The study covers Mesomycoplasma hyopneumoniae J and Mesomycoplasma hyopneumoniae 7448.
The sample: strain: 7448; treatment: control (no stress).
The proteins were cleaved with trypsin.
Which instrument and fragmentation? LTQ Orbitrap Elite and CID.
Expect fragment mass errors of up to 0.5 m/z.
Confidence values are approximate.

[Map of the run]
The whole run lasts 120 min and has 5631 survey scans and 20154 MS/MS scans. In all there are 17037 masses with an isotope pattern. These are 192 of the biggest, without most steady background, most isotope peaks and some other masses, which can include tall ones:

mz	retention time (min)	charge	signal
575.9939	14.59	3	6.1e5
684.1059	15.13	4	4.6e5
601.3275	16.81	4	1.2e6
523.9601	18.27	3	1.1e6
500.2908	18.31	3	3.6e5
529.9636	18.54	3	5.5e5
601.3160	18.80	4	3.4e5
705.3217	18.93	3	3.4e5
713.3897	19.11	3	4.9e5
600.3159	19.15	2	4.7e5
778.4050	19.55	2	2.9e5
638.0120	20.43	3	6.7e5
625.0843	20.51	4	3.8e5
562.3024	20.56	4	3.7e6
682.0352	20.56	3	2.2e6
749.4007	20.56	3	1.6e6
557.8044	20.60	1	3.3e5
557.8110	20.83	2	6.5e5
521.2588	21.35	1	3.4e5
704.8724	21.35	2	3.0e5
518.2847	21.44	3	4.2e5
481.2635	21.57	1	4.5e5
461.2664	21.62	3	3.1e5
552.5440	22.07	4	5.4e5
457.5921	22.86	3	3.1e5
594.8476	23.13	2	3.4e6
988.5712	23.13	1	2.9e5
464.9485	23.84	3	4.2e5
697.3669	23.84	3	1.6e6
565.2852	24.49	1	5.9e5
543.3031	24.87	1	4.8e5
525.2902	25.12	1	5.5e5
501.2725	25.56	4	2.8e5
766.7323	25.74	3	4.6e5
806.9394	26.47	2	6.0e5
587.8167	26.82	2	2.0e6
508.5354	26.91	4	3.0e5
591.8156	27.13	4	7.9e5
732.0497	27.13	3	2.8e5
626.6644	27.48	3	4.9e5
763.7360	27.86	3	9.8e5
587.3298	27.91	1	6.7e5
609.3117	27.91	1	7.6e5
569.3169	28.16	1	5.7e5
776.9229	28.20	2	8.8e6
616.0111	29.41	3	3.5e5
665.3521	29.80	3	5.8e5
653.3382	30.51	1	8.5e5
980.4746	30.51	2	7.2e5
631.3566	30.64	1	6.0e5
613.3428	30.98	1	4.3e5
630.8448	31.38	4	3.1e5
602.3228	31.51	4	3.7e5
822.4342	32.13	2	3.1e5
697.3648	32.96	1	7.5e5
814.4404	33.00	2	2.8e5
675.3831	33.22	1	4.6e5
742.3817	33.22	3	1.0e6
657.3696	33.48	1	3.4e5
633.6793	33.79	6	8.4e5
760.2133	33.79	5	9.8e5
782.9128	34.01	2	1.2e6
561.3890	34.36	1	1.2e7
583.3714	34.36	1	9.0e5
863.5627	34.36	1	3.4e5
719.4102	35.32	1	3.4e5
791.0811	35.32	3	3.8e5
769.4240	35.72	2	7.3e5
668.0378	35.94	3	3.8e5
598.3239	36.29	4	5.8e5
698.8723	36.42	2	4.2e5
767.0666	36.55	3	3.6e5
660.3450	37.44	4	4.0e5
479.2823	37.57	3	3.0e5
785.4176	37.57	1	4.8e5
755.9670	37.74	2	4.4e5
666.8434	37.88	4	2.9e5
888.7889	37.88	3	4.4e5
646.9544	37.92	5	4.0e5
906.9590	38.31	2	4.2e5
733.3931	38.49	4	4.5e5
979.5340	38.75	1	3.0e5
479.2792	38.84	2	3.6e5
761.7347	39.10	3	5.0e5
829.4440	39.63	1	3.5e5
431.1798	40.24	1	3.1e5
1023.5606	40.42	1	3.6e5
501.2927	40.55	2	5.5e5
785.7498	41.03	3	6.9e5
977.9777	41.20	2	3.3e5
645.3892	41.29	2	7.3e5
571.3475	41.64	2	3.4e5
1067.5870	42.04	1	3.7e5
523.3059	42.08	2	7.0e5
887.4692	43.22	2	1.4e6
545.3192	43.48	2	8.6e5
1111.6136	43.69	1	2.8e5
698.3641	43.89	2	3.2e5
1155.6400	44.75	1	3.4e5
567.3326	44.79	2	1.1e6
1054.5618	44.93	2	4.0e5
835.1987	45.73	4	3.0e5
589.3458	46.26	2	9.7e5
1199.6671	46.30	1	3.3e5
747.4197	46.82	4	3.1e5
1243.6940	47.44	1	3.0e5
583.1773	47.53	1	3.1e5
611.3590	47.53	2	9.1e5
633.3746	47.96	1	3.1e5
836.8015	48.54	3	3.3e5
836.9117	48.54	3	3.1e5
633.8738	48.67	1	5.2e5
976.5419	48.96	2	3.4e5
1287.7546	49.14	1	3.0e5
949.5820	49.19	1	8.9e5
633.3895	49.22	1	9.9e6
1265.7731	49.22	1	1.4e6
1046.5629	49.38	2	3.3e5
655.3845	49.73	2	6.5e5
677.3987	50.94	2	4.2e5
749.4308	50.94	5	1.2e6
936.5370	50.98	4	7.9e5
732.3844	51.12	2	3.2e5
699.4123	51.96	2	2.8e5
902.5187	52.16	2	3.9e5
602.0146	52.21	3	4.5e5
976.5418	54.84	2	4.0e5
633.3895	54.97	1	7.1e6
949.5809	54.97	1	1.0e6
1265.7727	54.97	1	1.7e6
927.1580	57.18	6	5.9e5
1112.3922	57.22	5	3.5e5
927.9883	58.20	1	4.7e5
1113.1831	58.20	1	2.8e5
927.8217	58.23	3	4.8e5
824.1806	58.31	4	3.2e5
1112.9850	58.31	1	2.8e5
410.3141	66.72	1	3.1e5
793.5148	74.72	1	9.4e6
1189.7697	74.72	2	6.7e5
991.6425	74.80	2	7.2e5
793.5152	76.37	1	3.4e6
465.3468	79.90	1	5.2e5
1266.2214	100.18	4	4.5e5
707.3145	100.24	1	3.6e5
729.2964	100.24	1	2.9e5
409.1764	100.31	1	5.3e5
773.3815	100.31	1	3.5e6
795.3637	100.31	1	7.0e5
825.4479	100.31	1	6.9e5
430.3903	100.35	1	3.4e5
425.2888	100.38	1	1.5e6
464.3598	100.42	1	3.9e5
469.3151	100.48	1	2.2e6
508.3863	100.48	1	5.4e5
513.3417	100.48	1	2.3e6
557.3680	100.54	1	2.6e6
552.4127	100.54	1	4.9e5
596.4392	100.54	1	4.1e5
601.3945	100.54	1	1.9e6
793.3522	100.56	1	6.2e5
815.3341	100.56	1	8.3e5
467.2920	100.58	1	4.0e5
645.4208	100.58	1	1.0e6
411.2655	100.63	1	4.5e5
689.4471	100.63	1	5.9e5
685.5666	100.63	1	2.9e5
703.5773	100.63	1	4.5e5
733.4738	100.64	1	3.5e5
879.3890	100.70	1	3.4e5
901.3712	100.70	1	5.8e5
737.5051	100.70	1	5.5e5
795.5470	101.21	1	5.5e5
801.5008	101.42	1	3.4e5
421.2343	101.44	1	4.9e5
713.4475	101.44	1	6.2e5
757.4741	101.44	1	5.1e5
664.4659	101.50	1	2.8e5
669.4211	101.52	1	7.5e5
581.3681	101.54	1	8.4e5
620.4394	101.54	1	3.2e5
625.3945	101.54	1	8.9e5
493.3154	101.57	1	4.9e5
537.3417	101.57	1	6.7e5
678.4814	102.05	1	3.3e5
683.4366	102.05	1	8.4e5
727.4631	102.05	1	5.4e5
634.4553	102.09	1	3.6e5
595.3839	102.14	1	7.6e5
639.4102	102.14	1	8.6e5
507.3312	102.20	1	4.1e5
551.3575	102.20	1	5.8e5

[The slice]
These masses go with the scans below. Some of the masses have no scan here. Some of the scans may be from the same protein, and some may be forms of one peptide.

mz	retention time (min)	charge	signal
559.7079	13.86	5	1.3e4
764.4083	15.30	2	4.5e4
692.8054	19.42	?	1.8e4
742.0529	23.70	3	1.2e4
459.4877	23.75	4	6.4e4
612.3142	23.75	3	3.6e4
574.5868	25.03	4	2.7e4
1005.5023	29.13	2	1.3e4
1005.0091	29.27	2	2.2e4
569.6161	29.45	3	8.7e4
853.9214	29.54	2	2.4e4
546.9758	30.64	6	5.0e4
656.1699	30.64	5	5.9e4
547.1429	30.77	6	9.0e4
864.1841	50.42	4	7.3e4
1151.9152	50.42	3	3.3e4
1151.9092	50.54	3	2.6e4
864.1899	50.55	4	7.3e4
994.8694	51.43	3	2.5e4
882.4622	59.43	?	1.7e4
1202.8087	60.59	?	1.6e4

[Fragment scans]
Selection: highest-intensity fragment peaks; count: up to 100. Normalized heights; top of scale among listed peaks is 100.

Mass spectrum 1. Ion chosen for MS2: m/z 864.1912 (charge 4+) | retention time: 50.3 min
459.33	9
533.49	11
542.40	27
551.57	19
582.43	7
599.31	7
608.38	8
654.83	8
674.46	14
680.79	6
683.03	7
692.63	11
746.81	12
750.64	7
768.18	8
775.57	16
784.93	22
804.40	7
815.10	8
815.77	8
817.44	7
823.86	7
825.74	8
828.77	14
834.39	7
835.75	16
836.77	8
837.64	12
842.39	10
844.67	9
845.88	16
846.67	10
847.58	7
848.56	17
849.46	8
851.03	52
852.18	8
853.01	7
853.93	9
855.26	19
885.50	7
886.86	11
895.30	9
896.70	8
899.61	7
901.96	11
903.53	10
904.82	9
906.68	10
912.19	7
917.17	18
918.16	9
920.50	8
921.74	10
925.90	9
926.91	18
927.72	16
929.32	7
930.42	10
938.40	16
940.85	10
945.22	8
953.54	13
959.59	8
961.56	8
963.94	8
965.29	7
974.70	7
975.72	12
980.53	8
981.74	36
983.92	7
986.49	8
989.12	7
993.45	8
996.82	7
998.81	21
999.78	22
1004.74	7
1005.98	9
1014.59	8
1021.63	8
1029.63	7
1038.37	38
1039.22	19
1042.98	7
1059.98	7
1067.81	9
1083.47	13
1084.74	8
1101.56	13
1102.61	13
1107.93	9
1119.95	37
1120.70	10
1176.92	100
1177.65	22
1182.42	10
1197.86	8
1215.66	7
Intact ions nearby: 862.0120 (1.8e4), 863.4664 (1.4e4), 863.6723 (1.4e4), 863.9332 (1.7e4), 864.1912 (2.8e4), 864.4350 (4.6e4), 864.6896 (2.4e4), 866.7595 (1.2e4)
Shortlist:
- FDQLRGQNEVEKFLEELYNPTQTSQSPQK [fairly high]
Source protein: P76 membrane protein (MHP7448_0497, Q4A7M6) (or a close relative)
Matched peaks: [(1176.92, "b19++"), (1038.37, "b17++"), (1119.95, "b18++"), (981.74, "b16++"), (775.57, "y7"), (674.46, "y6"), (1101.56, "y10"), (903.53, "y8"), (459.33, "y4"), (959.59, "b8"), (1004.74, "y9"), (885.50, "y8-H2O"), (1215.66, "y11")]

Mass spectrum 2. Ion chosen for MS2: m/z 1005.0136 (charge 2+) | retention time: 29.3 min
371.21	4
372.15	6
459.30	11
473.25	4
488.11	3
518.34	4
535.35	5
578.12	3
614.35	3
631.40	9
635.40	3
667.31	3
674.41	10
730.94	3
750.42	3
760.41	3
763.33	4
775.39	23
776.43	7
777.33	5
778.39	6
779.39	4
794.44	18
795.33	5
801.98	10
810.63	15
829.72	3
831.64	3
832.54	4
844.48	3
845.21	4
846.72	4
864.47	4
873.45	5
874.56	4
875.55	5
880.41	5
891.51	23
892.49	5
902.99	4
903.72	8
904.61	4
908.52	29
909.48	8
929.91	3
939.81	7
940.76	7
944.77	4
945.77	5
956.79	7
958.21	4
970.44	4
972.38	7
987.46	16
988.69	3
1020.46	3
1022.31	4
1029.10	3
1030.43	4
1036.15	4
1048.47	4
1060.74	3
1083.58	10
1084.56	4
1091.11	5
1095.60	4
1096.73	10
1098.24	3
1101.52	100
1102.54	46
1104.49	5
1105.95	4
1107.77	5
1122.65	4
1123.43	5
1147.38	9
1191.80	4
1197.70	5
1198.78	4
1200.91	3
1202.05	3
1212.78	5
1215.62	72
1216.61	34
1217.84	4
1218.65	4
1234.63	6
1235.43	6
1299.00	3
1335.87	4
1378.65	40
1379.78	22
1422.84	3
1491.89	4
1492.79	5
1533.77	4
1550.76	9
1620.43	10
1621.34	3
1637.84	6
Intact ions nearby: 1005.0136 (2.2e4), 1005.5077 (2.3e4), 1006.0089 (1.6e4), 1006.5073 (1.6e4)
Shortlist:
- FLEQLYNPTQTSQSPQK [high]
Source protein: P76 membrane protein (MHP7448_0497, Q4A7M6)
Matched peaks: [(1101.52, "y10"), (1215.62, "y11"), (1102.54, "y10 isotope"), (1378.65, "y12"), (1216.61, "y11 isotope"), (908.52, "b7"), (775.39, "y7"), (891.51, "b7-NH3"), (1379.78, "y12 isotope"), (794.44, "b6"), (987.46, "y9-NH3 or b8-H2O"), (810.63, "y14++"), (459.30, "y4"), (1083.58, "y10-H2O"), (674.41, "y6"), (631.40, "b5"), (1550.76, "b13"), (909.48, "b7 isotope"), (1637.84, "b14"), (1234.63, "b10"), (880.41, "a7"), (1197.70, "y11-H2O"), (892.49, "b7-NH3 isotope"), (795.33, "b6 isotope"), (1533.77, "b13-NH3"), (518.34, "b4"), (1198.78, "y11-H2O isotope"), (1422.84, "b12"), (614.35, "b5-NH3")]

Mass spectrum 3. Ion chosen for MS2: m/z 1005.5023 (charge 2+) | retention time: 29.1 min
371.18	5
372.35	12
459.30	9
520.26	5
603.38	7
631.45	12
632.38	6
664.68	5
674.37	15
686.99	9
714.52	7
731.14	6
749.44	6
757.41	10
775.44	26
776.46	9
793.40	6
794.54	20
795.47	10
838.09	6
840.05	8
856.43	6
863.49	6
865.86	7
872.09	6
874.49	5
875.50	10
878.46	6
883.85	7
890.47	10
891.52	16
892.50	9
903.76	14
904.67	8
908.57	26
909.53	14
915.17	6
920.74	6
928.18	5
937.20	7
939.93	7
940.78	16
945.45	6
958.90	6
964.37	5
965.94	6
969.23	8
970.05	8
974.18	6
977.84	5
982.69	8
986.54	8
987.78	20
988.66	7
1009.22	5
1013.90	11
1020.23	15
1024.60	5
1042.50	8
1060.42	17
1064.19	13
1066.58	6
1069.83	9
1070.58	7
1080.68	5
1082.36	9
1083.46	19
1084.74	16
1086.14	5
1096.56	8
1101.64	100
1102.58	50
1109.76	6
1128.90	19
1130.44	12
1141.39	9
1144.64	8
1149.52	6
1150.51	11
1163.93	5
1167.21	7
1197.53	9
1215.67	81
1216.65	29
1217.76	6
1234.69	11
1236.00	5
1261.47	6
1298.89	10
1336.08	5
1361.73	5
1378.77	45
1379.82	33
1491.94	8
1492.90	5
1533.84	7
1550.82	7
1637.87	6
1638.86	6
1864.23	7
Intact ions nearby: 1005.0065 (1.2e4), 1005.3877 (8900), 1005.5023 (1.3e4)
Shortlist:
- FLEQLYNPTQTSQSPQK picked at isotope +1 [medium]
- FLEELYNPTQTSQSPQK [very low]
Source protein: P76 membrane protein (MHP7448_0497, Q4A7M6), if the peptide is right
Matched peaks for the leading candidate: [(1101.64, "y10"), (1215.67, "y11"), (1102.58, "y10 isotope"), (1378.77, "y12"), (1379.82, "y12 isotope"), (775.44, "y7"), (908.57, "b7"), (794.54, "b6"), (891.52, "b7-NH3"), (674.37, "y6"), (909.53, "b7 isotope"), (631.45, "b5"), (372.35, "y3"), (1234.69, "b10"), (795.47, "b6 isotope"), (890.47, "b7-H2O"), (757.41, "y7-H2O"), (459.30, "y4"), (892.50, "b7-NH3 isotope"), (986.54, "y9-H2O"), (1491.94, "y13"), (1550.82, "b13"), (603.38, "a5"), (1533.84, "b13-NH3"), (632.38, "b5 isotope"), (1637.87, "b14"), (1638.86, "b14 isotope"), (1492.90, "y13 isotope"), (1361.73, "y12-NH3")]

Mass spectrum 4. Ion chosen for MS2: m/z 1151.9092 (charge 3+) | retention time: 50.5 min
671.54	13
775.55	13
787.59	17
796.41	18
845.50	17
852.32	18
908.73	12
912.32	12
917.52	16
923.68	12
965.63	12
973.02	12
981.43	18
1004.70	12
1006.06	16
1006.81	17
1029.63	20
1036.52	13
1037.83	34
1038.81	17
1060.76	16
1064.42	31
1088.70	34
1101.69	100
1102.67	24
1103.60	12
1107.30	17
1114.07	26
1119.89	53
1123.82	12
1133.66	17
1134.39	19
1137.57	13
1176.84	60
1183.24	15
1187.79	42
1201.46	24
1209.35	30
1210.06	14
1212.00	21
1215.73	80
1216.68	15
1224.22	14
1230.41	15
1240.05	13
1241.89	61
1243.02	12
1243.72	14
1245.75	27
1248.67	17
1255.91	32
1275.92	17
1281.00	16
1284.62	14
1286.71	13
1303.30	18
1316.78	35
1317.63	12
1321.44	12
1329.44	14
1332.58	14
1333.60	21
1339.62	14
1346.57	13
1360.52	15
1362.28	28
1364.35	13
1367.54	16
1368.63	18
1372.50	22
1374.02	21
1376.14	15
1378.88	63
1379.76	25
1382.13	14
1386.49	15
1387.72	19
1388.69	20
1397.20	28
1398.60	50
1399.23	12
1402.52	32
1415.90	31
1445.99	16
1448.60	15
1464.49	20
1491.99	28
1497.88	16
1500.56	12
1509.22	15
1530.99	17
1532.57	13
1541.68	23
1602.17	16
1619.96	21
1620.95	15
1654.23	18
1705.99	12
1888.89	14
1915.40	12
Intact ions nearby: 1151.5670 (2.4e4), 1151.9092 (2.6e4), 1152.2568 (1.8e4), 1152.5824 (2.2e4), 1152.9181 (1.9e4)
Shortlist:
- FDQLRGQNEVEKFLEQLYNPTQTSQSPQK picked at isotope +1 [medium]
- FDQLRGQNEVEKFLEELYNPTQTSQSPQK [very low]
More than one sequence is compatible with the scan.
Source protein: P76 membrane protein (MHP7448_0497, Q4A7M6), if the peptide is right
Matched peaks for the leading candidate: [(1101.69, "y10"), (1215.73, "y11"), (1378.88, "y12"), (1176.84, "b19++"), (1119.89, "b18++"), (1187.79, "b10"), (1316.78, "b11"), (1088.70, "b9"), (1064.42, "y27+++"), (1491.99, "y13"), (1379.76, "y12 isotope"), (1102.67, "y10 isotope"), (1541.68, "b26++"), (1619.96, "y14"), (1133.66, "y19++"), (1275.92, "b21++"), (845.50, "b7"), (1497.88, "b25++"), (1216.68, "y11 isotope"), (1620.95, "y14 isotope"), (1183.24, "y20++"), (775.55, "y7"), (1317.63, "b11 isotope"), (908.73, "b15-H2O++"), (1004.70, "y9")]

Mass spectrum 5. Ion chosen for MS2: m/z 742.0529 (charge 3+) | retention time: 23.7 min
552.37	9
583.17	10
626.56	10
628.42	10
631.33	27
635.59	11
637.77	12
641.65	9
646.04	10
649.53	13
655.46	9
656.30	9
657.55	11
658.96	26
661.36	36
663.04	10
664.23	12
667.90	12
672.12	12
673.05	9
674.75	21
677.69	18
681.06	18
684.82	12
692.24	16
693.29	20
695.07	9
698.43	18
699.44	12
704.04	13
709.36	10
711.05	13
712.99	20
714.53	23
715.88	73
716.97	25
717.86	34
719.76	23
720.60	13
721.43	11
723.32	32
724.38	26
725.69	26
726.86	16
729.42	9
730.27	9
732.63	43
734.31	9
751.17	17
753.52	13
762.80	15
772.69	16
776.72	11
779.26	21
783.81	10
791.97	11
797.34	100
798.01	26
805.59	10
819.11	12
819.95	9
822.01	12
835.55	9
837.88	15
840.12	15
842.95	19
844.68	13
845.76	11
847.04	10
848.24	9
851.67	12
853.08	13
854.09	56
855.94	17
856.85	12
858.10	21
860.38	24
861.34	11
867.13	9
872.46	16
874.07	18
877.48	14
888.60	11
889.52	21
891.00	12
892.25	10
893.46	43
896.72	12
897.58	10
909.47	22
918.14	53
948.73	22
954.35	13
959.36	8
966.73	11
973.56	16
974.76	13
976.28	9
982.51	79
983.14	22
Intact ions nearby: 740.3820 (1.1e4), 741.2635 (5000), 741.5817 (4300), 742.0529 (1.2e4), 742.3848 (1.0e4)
Compared with scan 2, this peptide measures about 215.12 Da heavier. Recurring here: that scan's b5. Moved by the same mass, divided by the ion's charge: scan 2's y6 to 889.52 (y8 here), y14++ to 918.14 (y16++ here).
Shortlist:
- FLEQLYNPTQTSQSPQKSK [fairly high]
Source protein: P76 membrane protein (MHP7448_0497, Q4A7M6)
Matched peaks: [(797.34, "y14++"), (982.51, "y17++"), (715.88, "y13++"), (854.09, "y15++"), (918.14, "y16++"), (631.33, "b5"), (889.52, "y8")]

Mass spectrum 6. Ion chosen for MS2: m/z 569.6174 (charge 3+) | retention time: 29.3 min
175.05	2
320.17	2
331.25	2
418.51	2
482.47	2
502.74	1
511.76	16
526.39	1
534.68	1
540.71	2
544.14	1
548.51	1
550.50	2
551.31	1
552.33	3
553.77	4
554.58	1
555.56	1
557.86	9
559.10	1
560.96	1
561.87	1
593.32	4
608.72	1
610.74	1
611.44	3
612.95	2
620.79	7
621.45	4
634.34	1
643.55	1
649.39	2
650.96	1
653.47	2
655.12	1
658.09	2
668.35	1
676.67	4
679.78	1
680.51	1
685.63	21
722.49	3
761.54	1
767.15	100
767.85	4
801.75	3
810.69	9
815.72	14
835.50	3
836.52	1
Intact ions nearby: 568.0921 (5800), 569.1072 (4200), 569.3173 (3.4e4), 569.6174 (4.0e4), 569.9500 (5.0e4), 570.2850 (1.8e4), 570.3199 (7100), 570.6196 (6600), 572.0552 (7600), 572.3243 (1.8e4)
Shortlist:
- SSYENYKLEFDLAK [high]
Source protein: P76 membrane protein (MHP7448_0497, Q4A7M6)
Matched peaks: [(767.15, "y12++"), (685.63, "y11++"), (511.76, "y12+++"), (810.69, "y13++"), (557.86, "b9++"), (620.79, "y10++"), (593.32, "y5"), (835.50, "y7"), (722.49, "y6"), (540.71, "y13+++"), (320.17, "b3-H2O"), (836.52, "y7 isotope")]

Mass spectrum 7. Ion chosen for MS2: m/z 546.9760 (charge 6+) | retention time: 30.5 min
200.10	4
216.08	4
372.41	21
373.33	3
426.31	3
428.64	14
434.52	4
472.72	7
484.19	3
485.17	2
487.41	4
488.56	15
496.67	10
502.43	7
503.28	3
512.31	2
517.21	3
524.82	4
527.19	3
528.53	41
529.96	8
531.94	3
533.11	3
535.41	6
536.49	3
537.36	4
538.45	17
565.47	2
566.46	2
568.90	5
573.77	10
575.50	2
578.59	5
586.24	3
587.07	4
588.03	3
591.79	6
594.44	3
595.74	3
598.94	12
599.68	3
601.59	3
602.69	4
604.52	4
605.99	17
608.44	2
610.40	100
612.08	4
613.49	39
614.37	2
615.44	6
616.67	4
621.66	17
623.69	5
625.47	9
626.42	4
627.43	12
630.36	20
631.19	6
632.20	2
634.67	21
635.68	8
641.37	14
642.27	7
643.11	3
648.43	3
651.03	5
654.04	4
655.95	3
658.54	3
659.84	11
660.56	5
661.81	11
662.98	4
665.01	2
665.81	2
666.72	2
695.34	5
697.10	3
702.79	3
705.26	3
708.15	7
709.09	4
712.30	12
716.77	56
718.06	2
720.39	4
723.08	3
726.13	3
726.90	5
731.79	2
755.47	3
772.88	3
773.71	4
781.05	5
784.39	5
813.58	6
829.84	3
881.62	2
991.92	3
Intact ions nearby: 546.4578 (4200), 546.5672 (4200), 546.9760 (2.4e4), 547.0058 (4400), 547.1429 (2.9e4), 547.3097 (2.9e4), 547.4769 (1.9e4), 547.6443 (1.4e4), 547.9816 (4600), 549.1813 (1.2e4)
Shortlist:
- SQAKPEAKPTEKPINLEDQAKTELKEILK [high]
Source protein: P76 membrane protein (MHP7448_0497, Q4A7M6)
Matched peaks: [(372.41, "y6++"), (630.36, "y5"), (621.66, "b17+++"), (641.37, "b6"), (712.30, "b7"), (659.84, "b18+++"), (642.27, "b6 isotope"), (631.19, "y5 isotope"), (216.08, "b2"), (512.31, "b5")]

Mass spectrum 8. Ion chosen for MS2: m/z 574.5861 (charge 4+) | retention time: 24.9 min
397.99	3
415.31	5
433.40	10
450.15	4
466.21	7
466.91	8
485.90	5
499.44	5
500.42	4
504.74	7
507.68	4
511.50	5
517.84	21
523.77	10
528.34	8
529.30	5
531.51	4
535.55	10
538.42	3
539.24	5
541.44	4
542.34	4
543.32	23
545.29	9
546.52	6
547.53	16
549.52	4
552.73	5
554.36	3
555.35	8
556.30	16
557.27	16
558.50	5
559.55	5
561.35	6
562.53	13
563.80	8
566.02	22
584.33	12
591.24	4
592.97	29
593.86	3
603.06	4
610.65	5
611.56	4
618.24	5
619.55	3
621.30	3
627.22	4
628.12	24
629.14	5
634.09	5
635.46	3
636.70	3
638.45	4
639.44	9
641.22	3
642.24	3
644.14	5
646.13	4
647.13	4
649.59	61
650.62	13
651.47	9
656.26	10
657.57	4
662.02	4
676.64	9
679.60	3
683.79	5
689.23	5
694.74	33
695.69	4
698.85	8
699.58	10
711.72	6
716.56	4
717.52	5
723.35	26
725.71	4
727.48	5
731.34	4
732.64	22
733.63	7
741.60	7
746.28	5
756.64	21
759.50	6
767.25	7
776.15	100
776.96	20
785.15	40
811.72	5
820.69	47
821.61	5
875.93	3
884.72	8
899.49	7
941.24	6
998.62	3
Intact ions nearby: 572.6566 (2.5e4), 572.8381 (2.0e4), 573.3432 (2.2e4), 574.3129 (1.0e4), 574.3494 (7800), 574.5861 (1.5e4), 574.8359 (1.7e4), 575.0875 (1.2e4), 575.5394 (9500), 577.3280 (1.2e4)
Shortlist:
- KTGQIQAGDVIDANKIRLNLK [high]
Source protein: P76 membrane protein (MHP7448_0497, Q4A7M6)
Matched peaks: [(776.15, "y14-H2O++"), (649.59, "y11++ or b13++"), (820.69, "y15++"), (785.15, "y14++"), (592.97, "y10++"), (723.35, "y20+++"), (756.64, "y6 or y13++"), (547.53, "b11-H2O++ or y15+++"), (556.30, "b11++"), (523.77, "y14+++"), (656.26, "b6"), (535.55, "y9++"), (639.44, "b6-NH3"), (698.85, "y12++"), (884.72, "y7 or y16++"), (528.34, "b5"), (899.49, "b9"), (727.48, "b7"), (415.31, "b4")]

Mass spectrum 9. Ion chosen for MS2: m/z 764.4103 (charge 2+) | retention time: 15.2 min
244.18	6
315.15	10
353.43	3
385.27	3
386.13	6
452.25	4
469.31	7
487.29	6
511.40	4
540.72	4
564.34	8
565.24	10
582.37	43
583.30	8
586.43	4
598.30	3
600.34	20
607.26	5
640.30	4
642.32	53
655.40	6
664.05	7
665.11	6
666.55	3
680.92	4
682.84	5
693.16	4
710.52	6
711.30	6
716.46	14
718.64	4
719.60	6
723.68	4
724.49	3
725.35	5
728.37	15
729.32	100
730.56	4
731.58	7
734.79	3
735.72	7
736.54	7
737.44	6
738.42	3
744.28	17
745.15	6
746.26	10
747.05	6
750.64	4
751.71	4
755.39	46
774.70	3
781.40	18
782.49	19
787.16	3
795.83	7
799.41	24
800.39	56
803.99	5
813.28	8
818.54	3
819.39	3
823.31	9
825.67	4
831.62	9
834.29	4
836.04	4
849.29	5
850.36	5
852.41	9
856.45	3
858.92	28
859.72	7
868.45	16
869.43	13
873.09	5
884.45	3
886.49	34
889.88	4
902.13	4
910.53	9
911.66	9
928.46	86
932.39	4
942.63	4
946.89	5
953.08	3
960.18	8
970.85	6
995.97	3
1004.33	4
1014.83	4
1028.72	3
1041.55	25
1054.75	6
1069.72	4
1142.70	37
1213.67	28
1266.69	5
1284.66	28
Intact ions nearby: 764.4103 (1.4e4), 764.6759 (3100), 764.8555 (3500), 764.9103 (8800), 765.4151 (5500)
Shortlist:
- TNVATIQASPETAPK [medium]
- SNIATIQASPETAPK [very low]
More than one sequence is compatible with the scan.
Matched peaks for the leading candidate: [(729.32, "y7"), (928.46, "y9"), (800.39, "y8"), (642.32, "y6"), (755.39, "prec-H2O++"), (582.37, "b6-H2O"), (1142.70, "y11"), (886.49, "b9"), (1284.66, "b13"), (1213.67, "y12"), (1041.55, "y10"), (799.41, "b8"), (600.34, "b6"), (782.49, "b8-NH3 or y8-H2O"), (781.40, "b8-H2O"), (868.45, "b9-H2O"), (728.37, "b7"), (315.15, "y3 or b3"), (910.53, "y9-H2O"), (469.31, "b5-H2O"), (386.13, "b4"), (244.18, "y2"), (487.29, "b5"), (1266.69, "b13-H2O")]

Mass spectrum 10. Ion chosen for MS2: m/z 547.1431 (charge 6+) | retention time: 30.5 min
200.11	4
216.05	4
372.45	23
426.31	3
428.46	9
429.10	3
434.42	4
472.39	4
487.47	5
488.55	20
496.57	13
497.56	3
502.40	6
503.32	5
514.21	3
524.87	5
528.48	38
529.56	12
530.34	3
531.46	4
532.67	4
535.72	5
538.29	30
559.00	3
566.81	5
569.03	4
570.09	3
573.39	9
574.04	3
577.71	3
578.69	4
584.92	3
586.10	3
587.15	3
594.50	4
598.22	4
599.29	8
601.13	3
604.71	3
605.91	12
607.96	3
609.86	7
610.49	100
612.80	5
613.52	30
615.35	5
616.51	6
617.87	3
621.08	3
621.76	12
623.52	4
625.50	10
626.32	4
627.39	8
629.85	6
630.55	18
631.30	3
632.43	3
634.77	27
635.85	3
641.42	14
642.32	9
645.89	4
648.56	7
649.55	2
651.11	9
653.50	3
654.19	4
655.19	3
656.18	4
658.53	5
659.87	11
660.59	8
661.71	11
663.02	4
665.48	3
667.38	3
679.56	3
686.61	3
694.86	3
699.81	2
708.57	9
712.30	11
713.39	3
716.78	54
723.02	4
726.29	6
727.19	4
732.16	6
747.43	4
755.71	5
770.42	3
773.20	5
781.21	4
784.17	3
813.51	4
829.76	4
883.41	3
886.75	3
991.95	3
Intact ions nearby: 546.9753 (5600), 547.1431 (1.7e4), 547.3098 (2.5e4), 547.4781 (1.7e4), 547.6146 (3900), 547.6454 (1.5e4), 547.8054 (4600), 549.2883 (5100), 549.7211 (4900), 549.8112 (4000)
Shortlist:
- SQAKPEAKPTEKPINLEDQAKTELKEILK picked at isotope +1 [low]
- SQAKPEAKPTEKPIN[Deamidated]LEDQAKTELKEILK [very low]
- SQAKPEAKPTEKPINLEDQ[Deamidated]AKTELKEILK [very low]
The 1 Da shift has two readings: isotope or deamidation.
Source protein: P76 membrane protein (MHP7448_0497, Q4A7M6)
Matched peaks for the leading candidate: [(613.52, "y5-NH3 or a6"), (372.45, "y6++"), (630.55, "y5"), (641.42, "b6"), (621.76, "b17+++"), (712.30, "b7"), (659.87, "b18+++"), (661.71, "y17+++"), (708.57, "y12++"), (651.11, "y11++"), (502.40, "y4"), (713.39, "b7 isotope")]

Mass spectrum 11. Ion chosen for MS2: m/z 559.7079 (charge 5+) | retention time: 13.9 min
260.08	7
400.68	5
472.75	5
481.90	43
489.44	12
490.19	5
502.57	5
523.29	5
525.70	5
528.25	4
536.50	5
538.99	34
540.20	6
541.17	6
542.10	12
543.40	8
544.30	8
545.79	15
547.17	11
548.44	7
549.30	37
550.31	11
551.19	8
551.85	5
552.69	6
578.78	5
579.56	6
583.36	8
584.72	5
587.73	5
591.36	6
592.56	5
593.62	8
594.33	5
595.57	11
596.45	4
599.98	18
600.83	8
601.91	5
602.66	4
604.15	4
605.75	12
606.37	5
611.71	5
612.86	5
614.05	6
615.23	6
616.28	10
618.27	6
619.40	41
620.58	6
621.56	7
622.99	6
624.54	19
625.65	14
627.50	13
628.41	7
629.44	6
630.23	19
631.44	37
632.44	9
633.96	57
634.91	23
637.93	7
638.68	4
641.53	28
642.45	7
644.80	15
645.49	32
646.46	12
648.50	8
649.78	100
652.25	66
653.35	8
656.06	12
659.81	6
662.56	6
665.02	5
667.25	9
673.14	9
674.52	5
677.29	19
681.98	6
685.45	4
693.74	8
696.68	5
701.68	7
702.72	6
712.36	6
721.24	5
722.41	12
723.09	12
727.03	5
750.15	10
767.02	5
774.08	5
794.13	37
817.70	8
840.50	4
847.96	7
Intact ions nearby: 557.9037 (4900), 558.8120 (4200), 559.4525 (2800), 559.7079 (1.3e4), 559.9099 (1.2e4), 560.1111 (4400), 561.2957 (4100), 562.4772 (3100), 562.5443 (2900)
Shortlist:
- SQAKPEAKPTEKPINLEDQAKTELK picked at isotope +1 [medium]
- SQAKPEAKPTEKPIN[Deamidated]LEDQAKTELK [very low]
The 1 Da shift has two readings: isotope or deamidation.
Source protein: P76 membrane protein (MHP7448_0497, Q4A7M6)
Matched peaks for the leading candidate: [(652.25, "y17+++"), (794.13, "y21+++"), (644.80, "y11++"), (750.15, "y13++"), (648.50, "b12++"), (712.36, "b7"), (840.50, "b8")]

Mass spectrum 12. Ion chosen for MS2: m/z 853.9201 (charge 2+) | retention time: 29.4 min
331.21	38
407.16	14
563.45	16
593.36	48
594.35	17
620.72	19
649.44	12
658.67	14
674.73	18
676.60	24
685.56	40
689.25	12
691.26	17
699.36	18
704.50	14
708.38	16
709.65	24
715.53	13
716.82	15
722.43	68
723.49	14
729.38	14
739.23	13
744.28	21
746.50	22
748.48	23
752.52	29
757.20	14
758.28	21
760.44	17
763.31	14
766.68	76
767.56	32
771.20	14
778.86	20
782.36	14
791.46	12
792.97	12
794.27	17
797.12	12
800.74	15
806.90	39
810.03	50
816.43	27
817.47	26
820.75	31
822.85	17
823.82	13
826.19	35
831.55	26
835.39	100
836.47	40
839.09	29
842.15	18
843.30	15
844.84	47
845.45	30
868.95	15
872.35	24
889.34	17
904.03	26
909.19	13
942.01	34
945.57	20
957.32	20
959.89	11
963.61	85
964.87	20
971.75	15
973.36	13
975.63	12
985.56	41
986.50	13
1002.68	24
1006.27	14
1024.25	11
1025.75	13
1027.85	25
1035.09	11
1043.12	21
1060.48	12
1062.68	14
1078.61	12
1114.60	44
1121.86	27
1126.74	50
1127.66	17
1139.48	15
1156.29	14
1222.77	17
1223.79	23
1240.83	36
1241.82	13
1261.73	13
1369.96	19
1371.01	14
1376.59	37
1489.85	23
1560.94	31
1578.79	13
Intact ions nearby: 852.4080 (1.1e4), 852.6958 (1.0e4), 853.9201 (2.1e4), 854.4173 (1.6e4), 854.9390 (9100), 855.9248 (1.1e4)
The same neutral mass as scan 6, at another charge and at about the same time. The peaks in common include scan 6's y5, y6, y7 and y11++.
Shortlist:
- SSYENYKLEFDLAK [high]
Source protein: P76 membrane protein (MHP7448_0497, Q4A7M6)
Matched peaks: [(835.39, "y7"), (963.61, "y8"), (722.43, "y6"), (1126.74, "y9"), (593.36, "y5"), (844.84, "prec-H2O++"), (1114.60, "b9"), (985.56, "b8"), (685.56, "y11++"), (836.47, "y7 isotope"), (331.21, "y3"), (1376.59, "b11"), (1240.83, "y10"), (1560.94, "b13"), (872.35, "b7"), (1489.85, "b12"), (744.28, "b6"), (945.57, "y8-H2O"), (1369.96, "y11"), (1127.66, "y9 isotope"), (594.35, "y5 isotope"), (1371.01, "y11 isotope"), (723.49, "y6 isotope"), (1241.82, "y10 isotope"), (986.50, "b8 isotope"), (1261.73, "b10")]

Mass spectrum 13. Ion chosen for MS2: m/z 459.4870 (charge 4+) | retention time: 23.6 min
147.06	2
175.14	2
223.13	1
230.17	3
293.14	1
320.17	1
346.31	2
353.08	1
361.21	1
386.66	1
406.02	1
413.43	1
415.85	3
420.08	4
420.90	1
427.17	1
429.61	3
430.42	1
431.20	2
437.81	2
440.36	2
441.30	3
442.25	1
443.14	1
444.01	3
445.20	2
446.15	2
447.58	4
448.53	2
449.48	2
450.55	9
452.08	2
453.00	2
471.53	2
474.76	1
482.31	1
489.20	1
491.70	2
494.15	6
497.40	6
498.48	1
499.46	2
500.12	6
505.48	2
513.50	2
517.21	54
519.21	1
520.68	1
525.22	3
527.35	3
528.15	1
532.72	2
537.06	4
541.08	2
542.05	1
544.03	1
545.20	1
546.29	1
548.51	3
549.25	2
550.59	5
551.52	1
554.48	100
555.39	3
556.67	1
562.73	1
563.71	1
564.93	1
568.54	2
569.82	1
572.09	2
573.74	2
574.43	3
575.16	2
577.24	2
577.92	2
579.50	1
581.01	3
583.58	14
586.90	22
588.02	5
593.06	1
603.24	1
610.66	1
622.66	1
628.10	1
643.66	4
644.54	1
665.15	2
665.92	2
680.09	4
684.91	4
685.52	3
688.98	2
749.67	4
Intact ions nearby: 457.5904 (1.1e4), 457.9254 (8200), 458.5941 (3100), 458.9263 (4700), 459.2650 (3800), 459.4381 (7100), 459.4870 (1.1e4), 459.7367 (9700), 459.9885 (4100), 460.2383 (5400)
Against scan 6, the neutral mass is about 128.09 Da heavier. Moved by the same mass, divided by the ion's charge: that scan's y10++ to 684.91 (y11++ here), y12+++ to 554.48 (y13+++ here), y13+++ to 583.58 (y14+++ here).
Shortlist:
- SSYENYKLEFDLAKK [high]
Source protein: P76 membrane protein (MHP7448_0497, Q4A7M6)
Matched peaks: [(554.48, "y13+++"), (583.58, "y14+++"), (684.91, "y11++"), (574.43, "y5"), (441.30, "y4-H2O"), (175.14, "b2")]

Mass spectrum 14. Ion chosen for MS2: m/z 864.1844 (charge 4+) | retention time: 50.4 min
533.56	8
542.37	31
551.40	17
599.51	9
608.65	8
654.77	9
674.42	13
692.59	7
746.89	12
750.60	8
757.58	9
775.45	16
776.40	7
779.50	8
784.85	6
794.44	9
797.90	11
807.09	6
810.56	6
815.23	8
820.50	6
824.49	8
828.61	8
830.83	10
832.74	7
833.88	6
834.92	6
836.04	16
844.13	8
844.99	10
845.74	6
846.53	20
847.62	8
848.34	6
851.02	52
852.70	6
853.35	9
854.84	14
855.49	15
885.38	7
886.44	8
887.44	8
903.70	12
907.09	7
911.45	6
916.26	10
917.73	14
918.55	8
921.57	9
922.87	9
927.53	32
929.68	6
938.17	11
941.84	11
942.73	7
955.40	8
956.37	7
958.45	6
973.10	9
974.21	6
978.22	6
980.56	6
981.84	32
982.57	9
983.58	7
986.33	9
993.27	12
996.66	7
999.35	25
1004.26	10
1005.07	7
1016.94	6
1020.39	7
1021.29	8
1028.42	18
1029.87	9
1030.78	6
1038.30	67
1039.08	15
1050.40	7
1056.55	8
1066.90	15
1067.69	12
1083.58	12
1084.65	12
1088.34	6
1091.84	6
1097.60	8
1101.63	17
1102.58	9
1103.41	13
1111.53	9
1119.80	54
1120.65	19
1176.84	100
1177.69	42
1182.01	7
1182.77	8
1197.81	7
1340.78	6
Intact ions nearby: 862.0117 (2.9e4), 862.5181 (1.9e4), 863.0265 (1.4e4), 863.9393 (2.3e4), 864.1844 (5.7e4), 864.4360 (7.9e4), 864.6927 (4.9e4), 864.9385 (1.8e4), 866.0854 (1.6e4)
The same precursor as scan 1 and at about the same time. Recurring here: scan 1's b16++, b17++, b18++, b19++, y6, y7, y8 and y10.
Shortlist:
- FDQLRGQNEVEKFLEELYNPTQTSQSPQK [fairly high]
Source protein: P76 membrane protein (MHP7448_0497, Q4A7M6) (or a close relative)
Matched peaks: [(1176.84, "b19++"), (1038.30, "b17++"), (1119.80, "b18++"), (981.84, "b16++"), (927.53, "b23+++"), (1101.63, "y10"), (551.40, "y10++"), (775.45, "y7"), (917.73, "b15++"), (674.42, "y6"), (903.70, "y8"), (1083.58, "y10-H2O"), (853.35, "b14++"), (1102.58, "y10 isotope"), (886.44, "y8-NH3"), (776.40, "y7 isotope")]

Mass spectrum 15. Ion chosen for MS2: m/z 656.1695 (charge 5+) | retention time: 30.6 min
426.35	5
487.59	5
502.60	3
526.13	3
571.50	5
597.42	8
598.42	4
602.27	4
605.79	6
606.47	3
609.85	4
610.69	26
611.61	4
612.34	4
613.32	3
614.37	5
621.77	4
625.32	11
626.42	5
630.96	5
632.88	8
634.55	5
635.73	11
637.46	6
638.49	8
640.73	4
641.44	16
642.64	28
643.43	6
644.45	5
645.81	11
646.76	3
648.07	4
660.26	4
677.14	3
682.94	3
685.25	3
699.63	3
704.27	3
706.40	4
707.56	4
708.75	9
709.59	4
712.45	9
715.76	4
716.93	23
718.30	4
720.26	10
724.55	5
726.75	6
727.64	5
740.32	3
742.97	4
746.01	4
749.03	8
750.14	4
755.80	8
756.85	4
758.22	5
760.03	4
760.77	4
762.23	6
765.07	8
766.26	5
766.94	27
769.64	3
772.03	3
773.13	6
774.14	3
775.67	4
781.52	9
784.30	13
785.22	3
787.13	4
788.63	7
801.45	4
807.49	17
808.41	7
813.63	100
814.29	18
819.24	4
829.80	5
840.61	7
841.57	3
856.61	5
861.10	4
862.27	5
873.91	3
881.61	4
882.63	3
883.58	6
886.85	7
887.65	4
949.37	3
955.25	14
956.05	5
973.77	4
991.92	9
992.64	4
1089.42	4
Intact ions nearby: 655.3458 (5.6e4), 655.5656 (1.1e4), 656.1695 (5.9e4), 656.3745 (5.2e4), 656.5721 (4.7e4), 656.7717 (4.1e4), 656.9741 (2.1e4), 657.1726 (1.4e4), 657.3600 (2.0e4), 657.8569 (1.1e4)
Shortlist:
- SQAKPEAKPTEKPINLEDQAKTELKEILK [fairly high]
Source protein: P76 membrane protein (MHP7448_0497, Q4A7M6)
Matched peaks: [(641.44, "b6"), (955.25, "y25+++"), (708.75, "y12++"), (991.92, "y17++"), (712.45, "b7"), (840.61, "b8"), (973.77, "y8"), (841.57, "b8 isotope")]

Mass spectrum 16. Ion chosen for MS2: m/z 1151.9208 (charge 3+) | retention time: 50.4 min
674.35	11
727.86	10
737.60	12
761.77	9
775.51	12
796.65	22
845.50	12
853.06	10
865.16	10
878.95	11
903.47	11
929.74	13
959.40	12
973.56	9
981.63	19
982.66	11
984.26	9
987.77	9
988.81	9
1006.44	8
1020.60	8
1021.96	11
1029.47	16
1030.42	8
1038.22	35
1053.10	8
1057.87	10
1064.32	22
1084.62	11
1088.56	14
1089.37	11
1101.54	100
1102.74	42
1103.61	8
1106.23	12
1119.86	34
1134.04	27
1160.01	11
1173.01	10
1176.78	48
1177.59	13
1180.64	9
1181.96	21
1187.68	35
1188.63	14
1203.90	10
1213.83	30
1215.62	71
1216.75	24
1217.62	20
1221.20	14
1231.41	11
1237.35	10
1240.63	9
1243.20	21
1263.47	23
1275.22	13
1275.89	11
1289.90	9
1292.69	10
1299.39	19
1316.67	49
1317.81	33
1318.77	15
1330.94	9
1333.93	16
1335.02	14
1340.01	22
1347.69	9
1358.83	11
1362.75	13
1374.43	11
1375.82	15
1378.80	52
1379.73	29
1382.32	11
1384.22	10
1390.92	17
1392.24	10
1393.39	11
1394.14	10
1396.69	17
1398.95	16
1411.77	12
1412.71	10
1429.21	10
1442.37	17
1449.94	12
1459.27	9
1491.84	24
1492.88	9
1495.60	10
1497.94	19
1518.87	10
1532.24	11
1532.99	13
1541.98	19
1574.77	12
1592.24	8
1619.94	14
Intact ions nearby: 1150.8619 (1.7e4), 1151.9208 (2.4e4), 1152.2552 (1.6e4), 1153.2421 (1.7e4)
Same neutral mass as scan 1, at another charge and at about the same time. Shared peaks include scan 1's b18++, y6, y7, y8, y10 and y11.
Shortlist:
- FDQLRGQNEVEKFLEELYNPTQTSQSPQK [fairly high]
Source protein: P76 membrane protein (MHP7448_0497, Q4A7M6) (or a close relative)
Matched peaks: [(1101.54, "y10"), (1215.62, "y11"), (1378.80, "y12"), (1316.67, "b11"), (1102.74, "y10 isotope"), (1187.68, "b10"), (1119.86, "b18++"), (1317.81, "b11 isotope"), (1379.73, "y12 isotope"), (1134.04, "y19++"), (1491.84, "y13"), (1216.75, "y11 isotope"), (796.65, "b13++"), (1541.98, "b26++"), (1390.92, "b23++"), (1188.63, "b10 isotope"), (1088.56, "b9"), (845.50, "b7"), (775.51, "y7"), (1089.37, "b9 isotope"), (1084.62, "y10-NH3"), (674.35, "y6"), (903.47, "y8"), (853.06, "b14++"), (1492.88, "y13 isotope")]

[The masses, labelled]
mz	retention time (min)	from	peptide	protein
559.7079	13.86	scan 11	SQAKPEAKPTEKPINLEDQAKTELK picked at isotope +1 (uncertain)	P76 membrane protein (Q4A7M6)
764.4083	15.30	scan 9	TNVATIQASPETAPK (uncertain)	-
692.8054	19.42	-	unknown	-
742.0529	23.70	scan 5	FLEQLYNPTQTSQSPQKSK	P76 membrane protein (Q4A7M6)
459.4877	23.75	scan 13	SSYENYKLEFDLAKK	P76 membrane protein (Q4A7M6)
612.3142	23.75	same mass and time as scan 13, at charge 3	SSYENYKLEFDLAKK	P76 membrane protein (Q4A7M6)
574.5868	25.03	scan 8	KTGQIQAGDVIDANKIRLNLK	P76 membrane protein (Q4A7M6)
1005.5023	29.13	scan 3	FLEQLYNPTQTSQSPQK picked at isotope +1 (uncertain)	P76 membrane protein (Q4A7M6), if the peptide is right
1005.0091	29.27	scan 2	FLEQLYNPTQTSQSPQK	P76 membrane protein (Q4A7M6)
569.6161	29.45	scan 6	SSYENYKLEFDLAK	P76 membrane protein (Q4A7M6)
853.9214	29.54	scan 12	SSYENYKLEFDLAK	P76 membrane protein (Q4A7M6)
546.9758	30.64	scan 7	SQAKPEAKPTEKPINLEDQAKTELKEILK	P76 membrane protein (Q4A7M6)
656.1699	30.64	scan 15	SQAKPEAKPTEKPINLEDQAKTELKEILK	P76 membrane protein (Q4A7M6)
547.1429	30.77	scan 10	SQAKPEAKPTEKPINLEDQAKTELKEILK picked at isotope +1 (uncertain)	P76 membrane protein (Q4A7M6)
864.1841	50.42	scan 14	FDQLRGQNEVEKFLEELYNPTQTSQSPQK	P76 membrane protein (Q4A7M6) (or a close relative)
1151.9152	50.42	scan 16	FDQLRGQNEVEKFLEELYNPTQTSQSPQK	P76 membrane protein (Q4A7M6) (or a close relative)
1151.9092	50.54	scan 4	FDQLRGQNEVEKFLEQLYNPTQTSQSPQK picked at isotope +1 (uncertain)	P76 membrane protein (Q4A7M6), if the peptide is right
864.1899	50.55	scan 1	FDQLRGQNEVEKFLEELYNPTQTSQSPQK	P76 membrane protein (Q4A7M6) (or a close relative)
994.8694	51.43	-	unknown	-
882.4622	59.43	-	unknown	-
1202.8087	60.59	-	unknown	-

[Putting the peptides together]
- Scans 1, 2, 5, 6, 7, 8, 10, 11, 12, 13, 14, 15 and 16: 8 peptides of P76 membrane protein (MHP7448_0497, Q4A7M6). These scans cover residues 476-506, 601-629 and 663-697 of its 1420 residues. 1 of the peptides could also come from a close relative. Scans 3 and 4 may belong here too.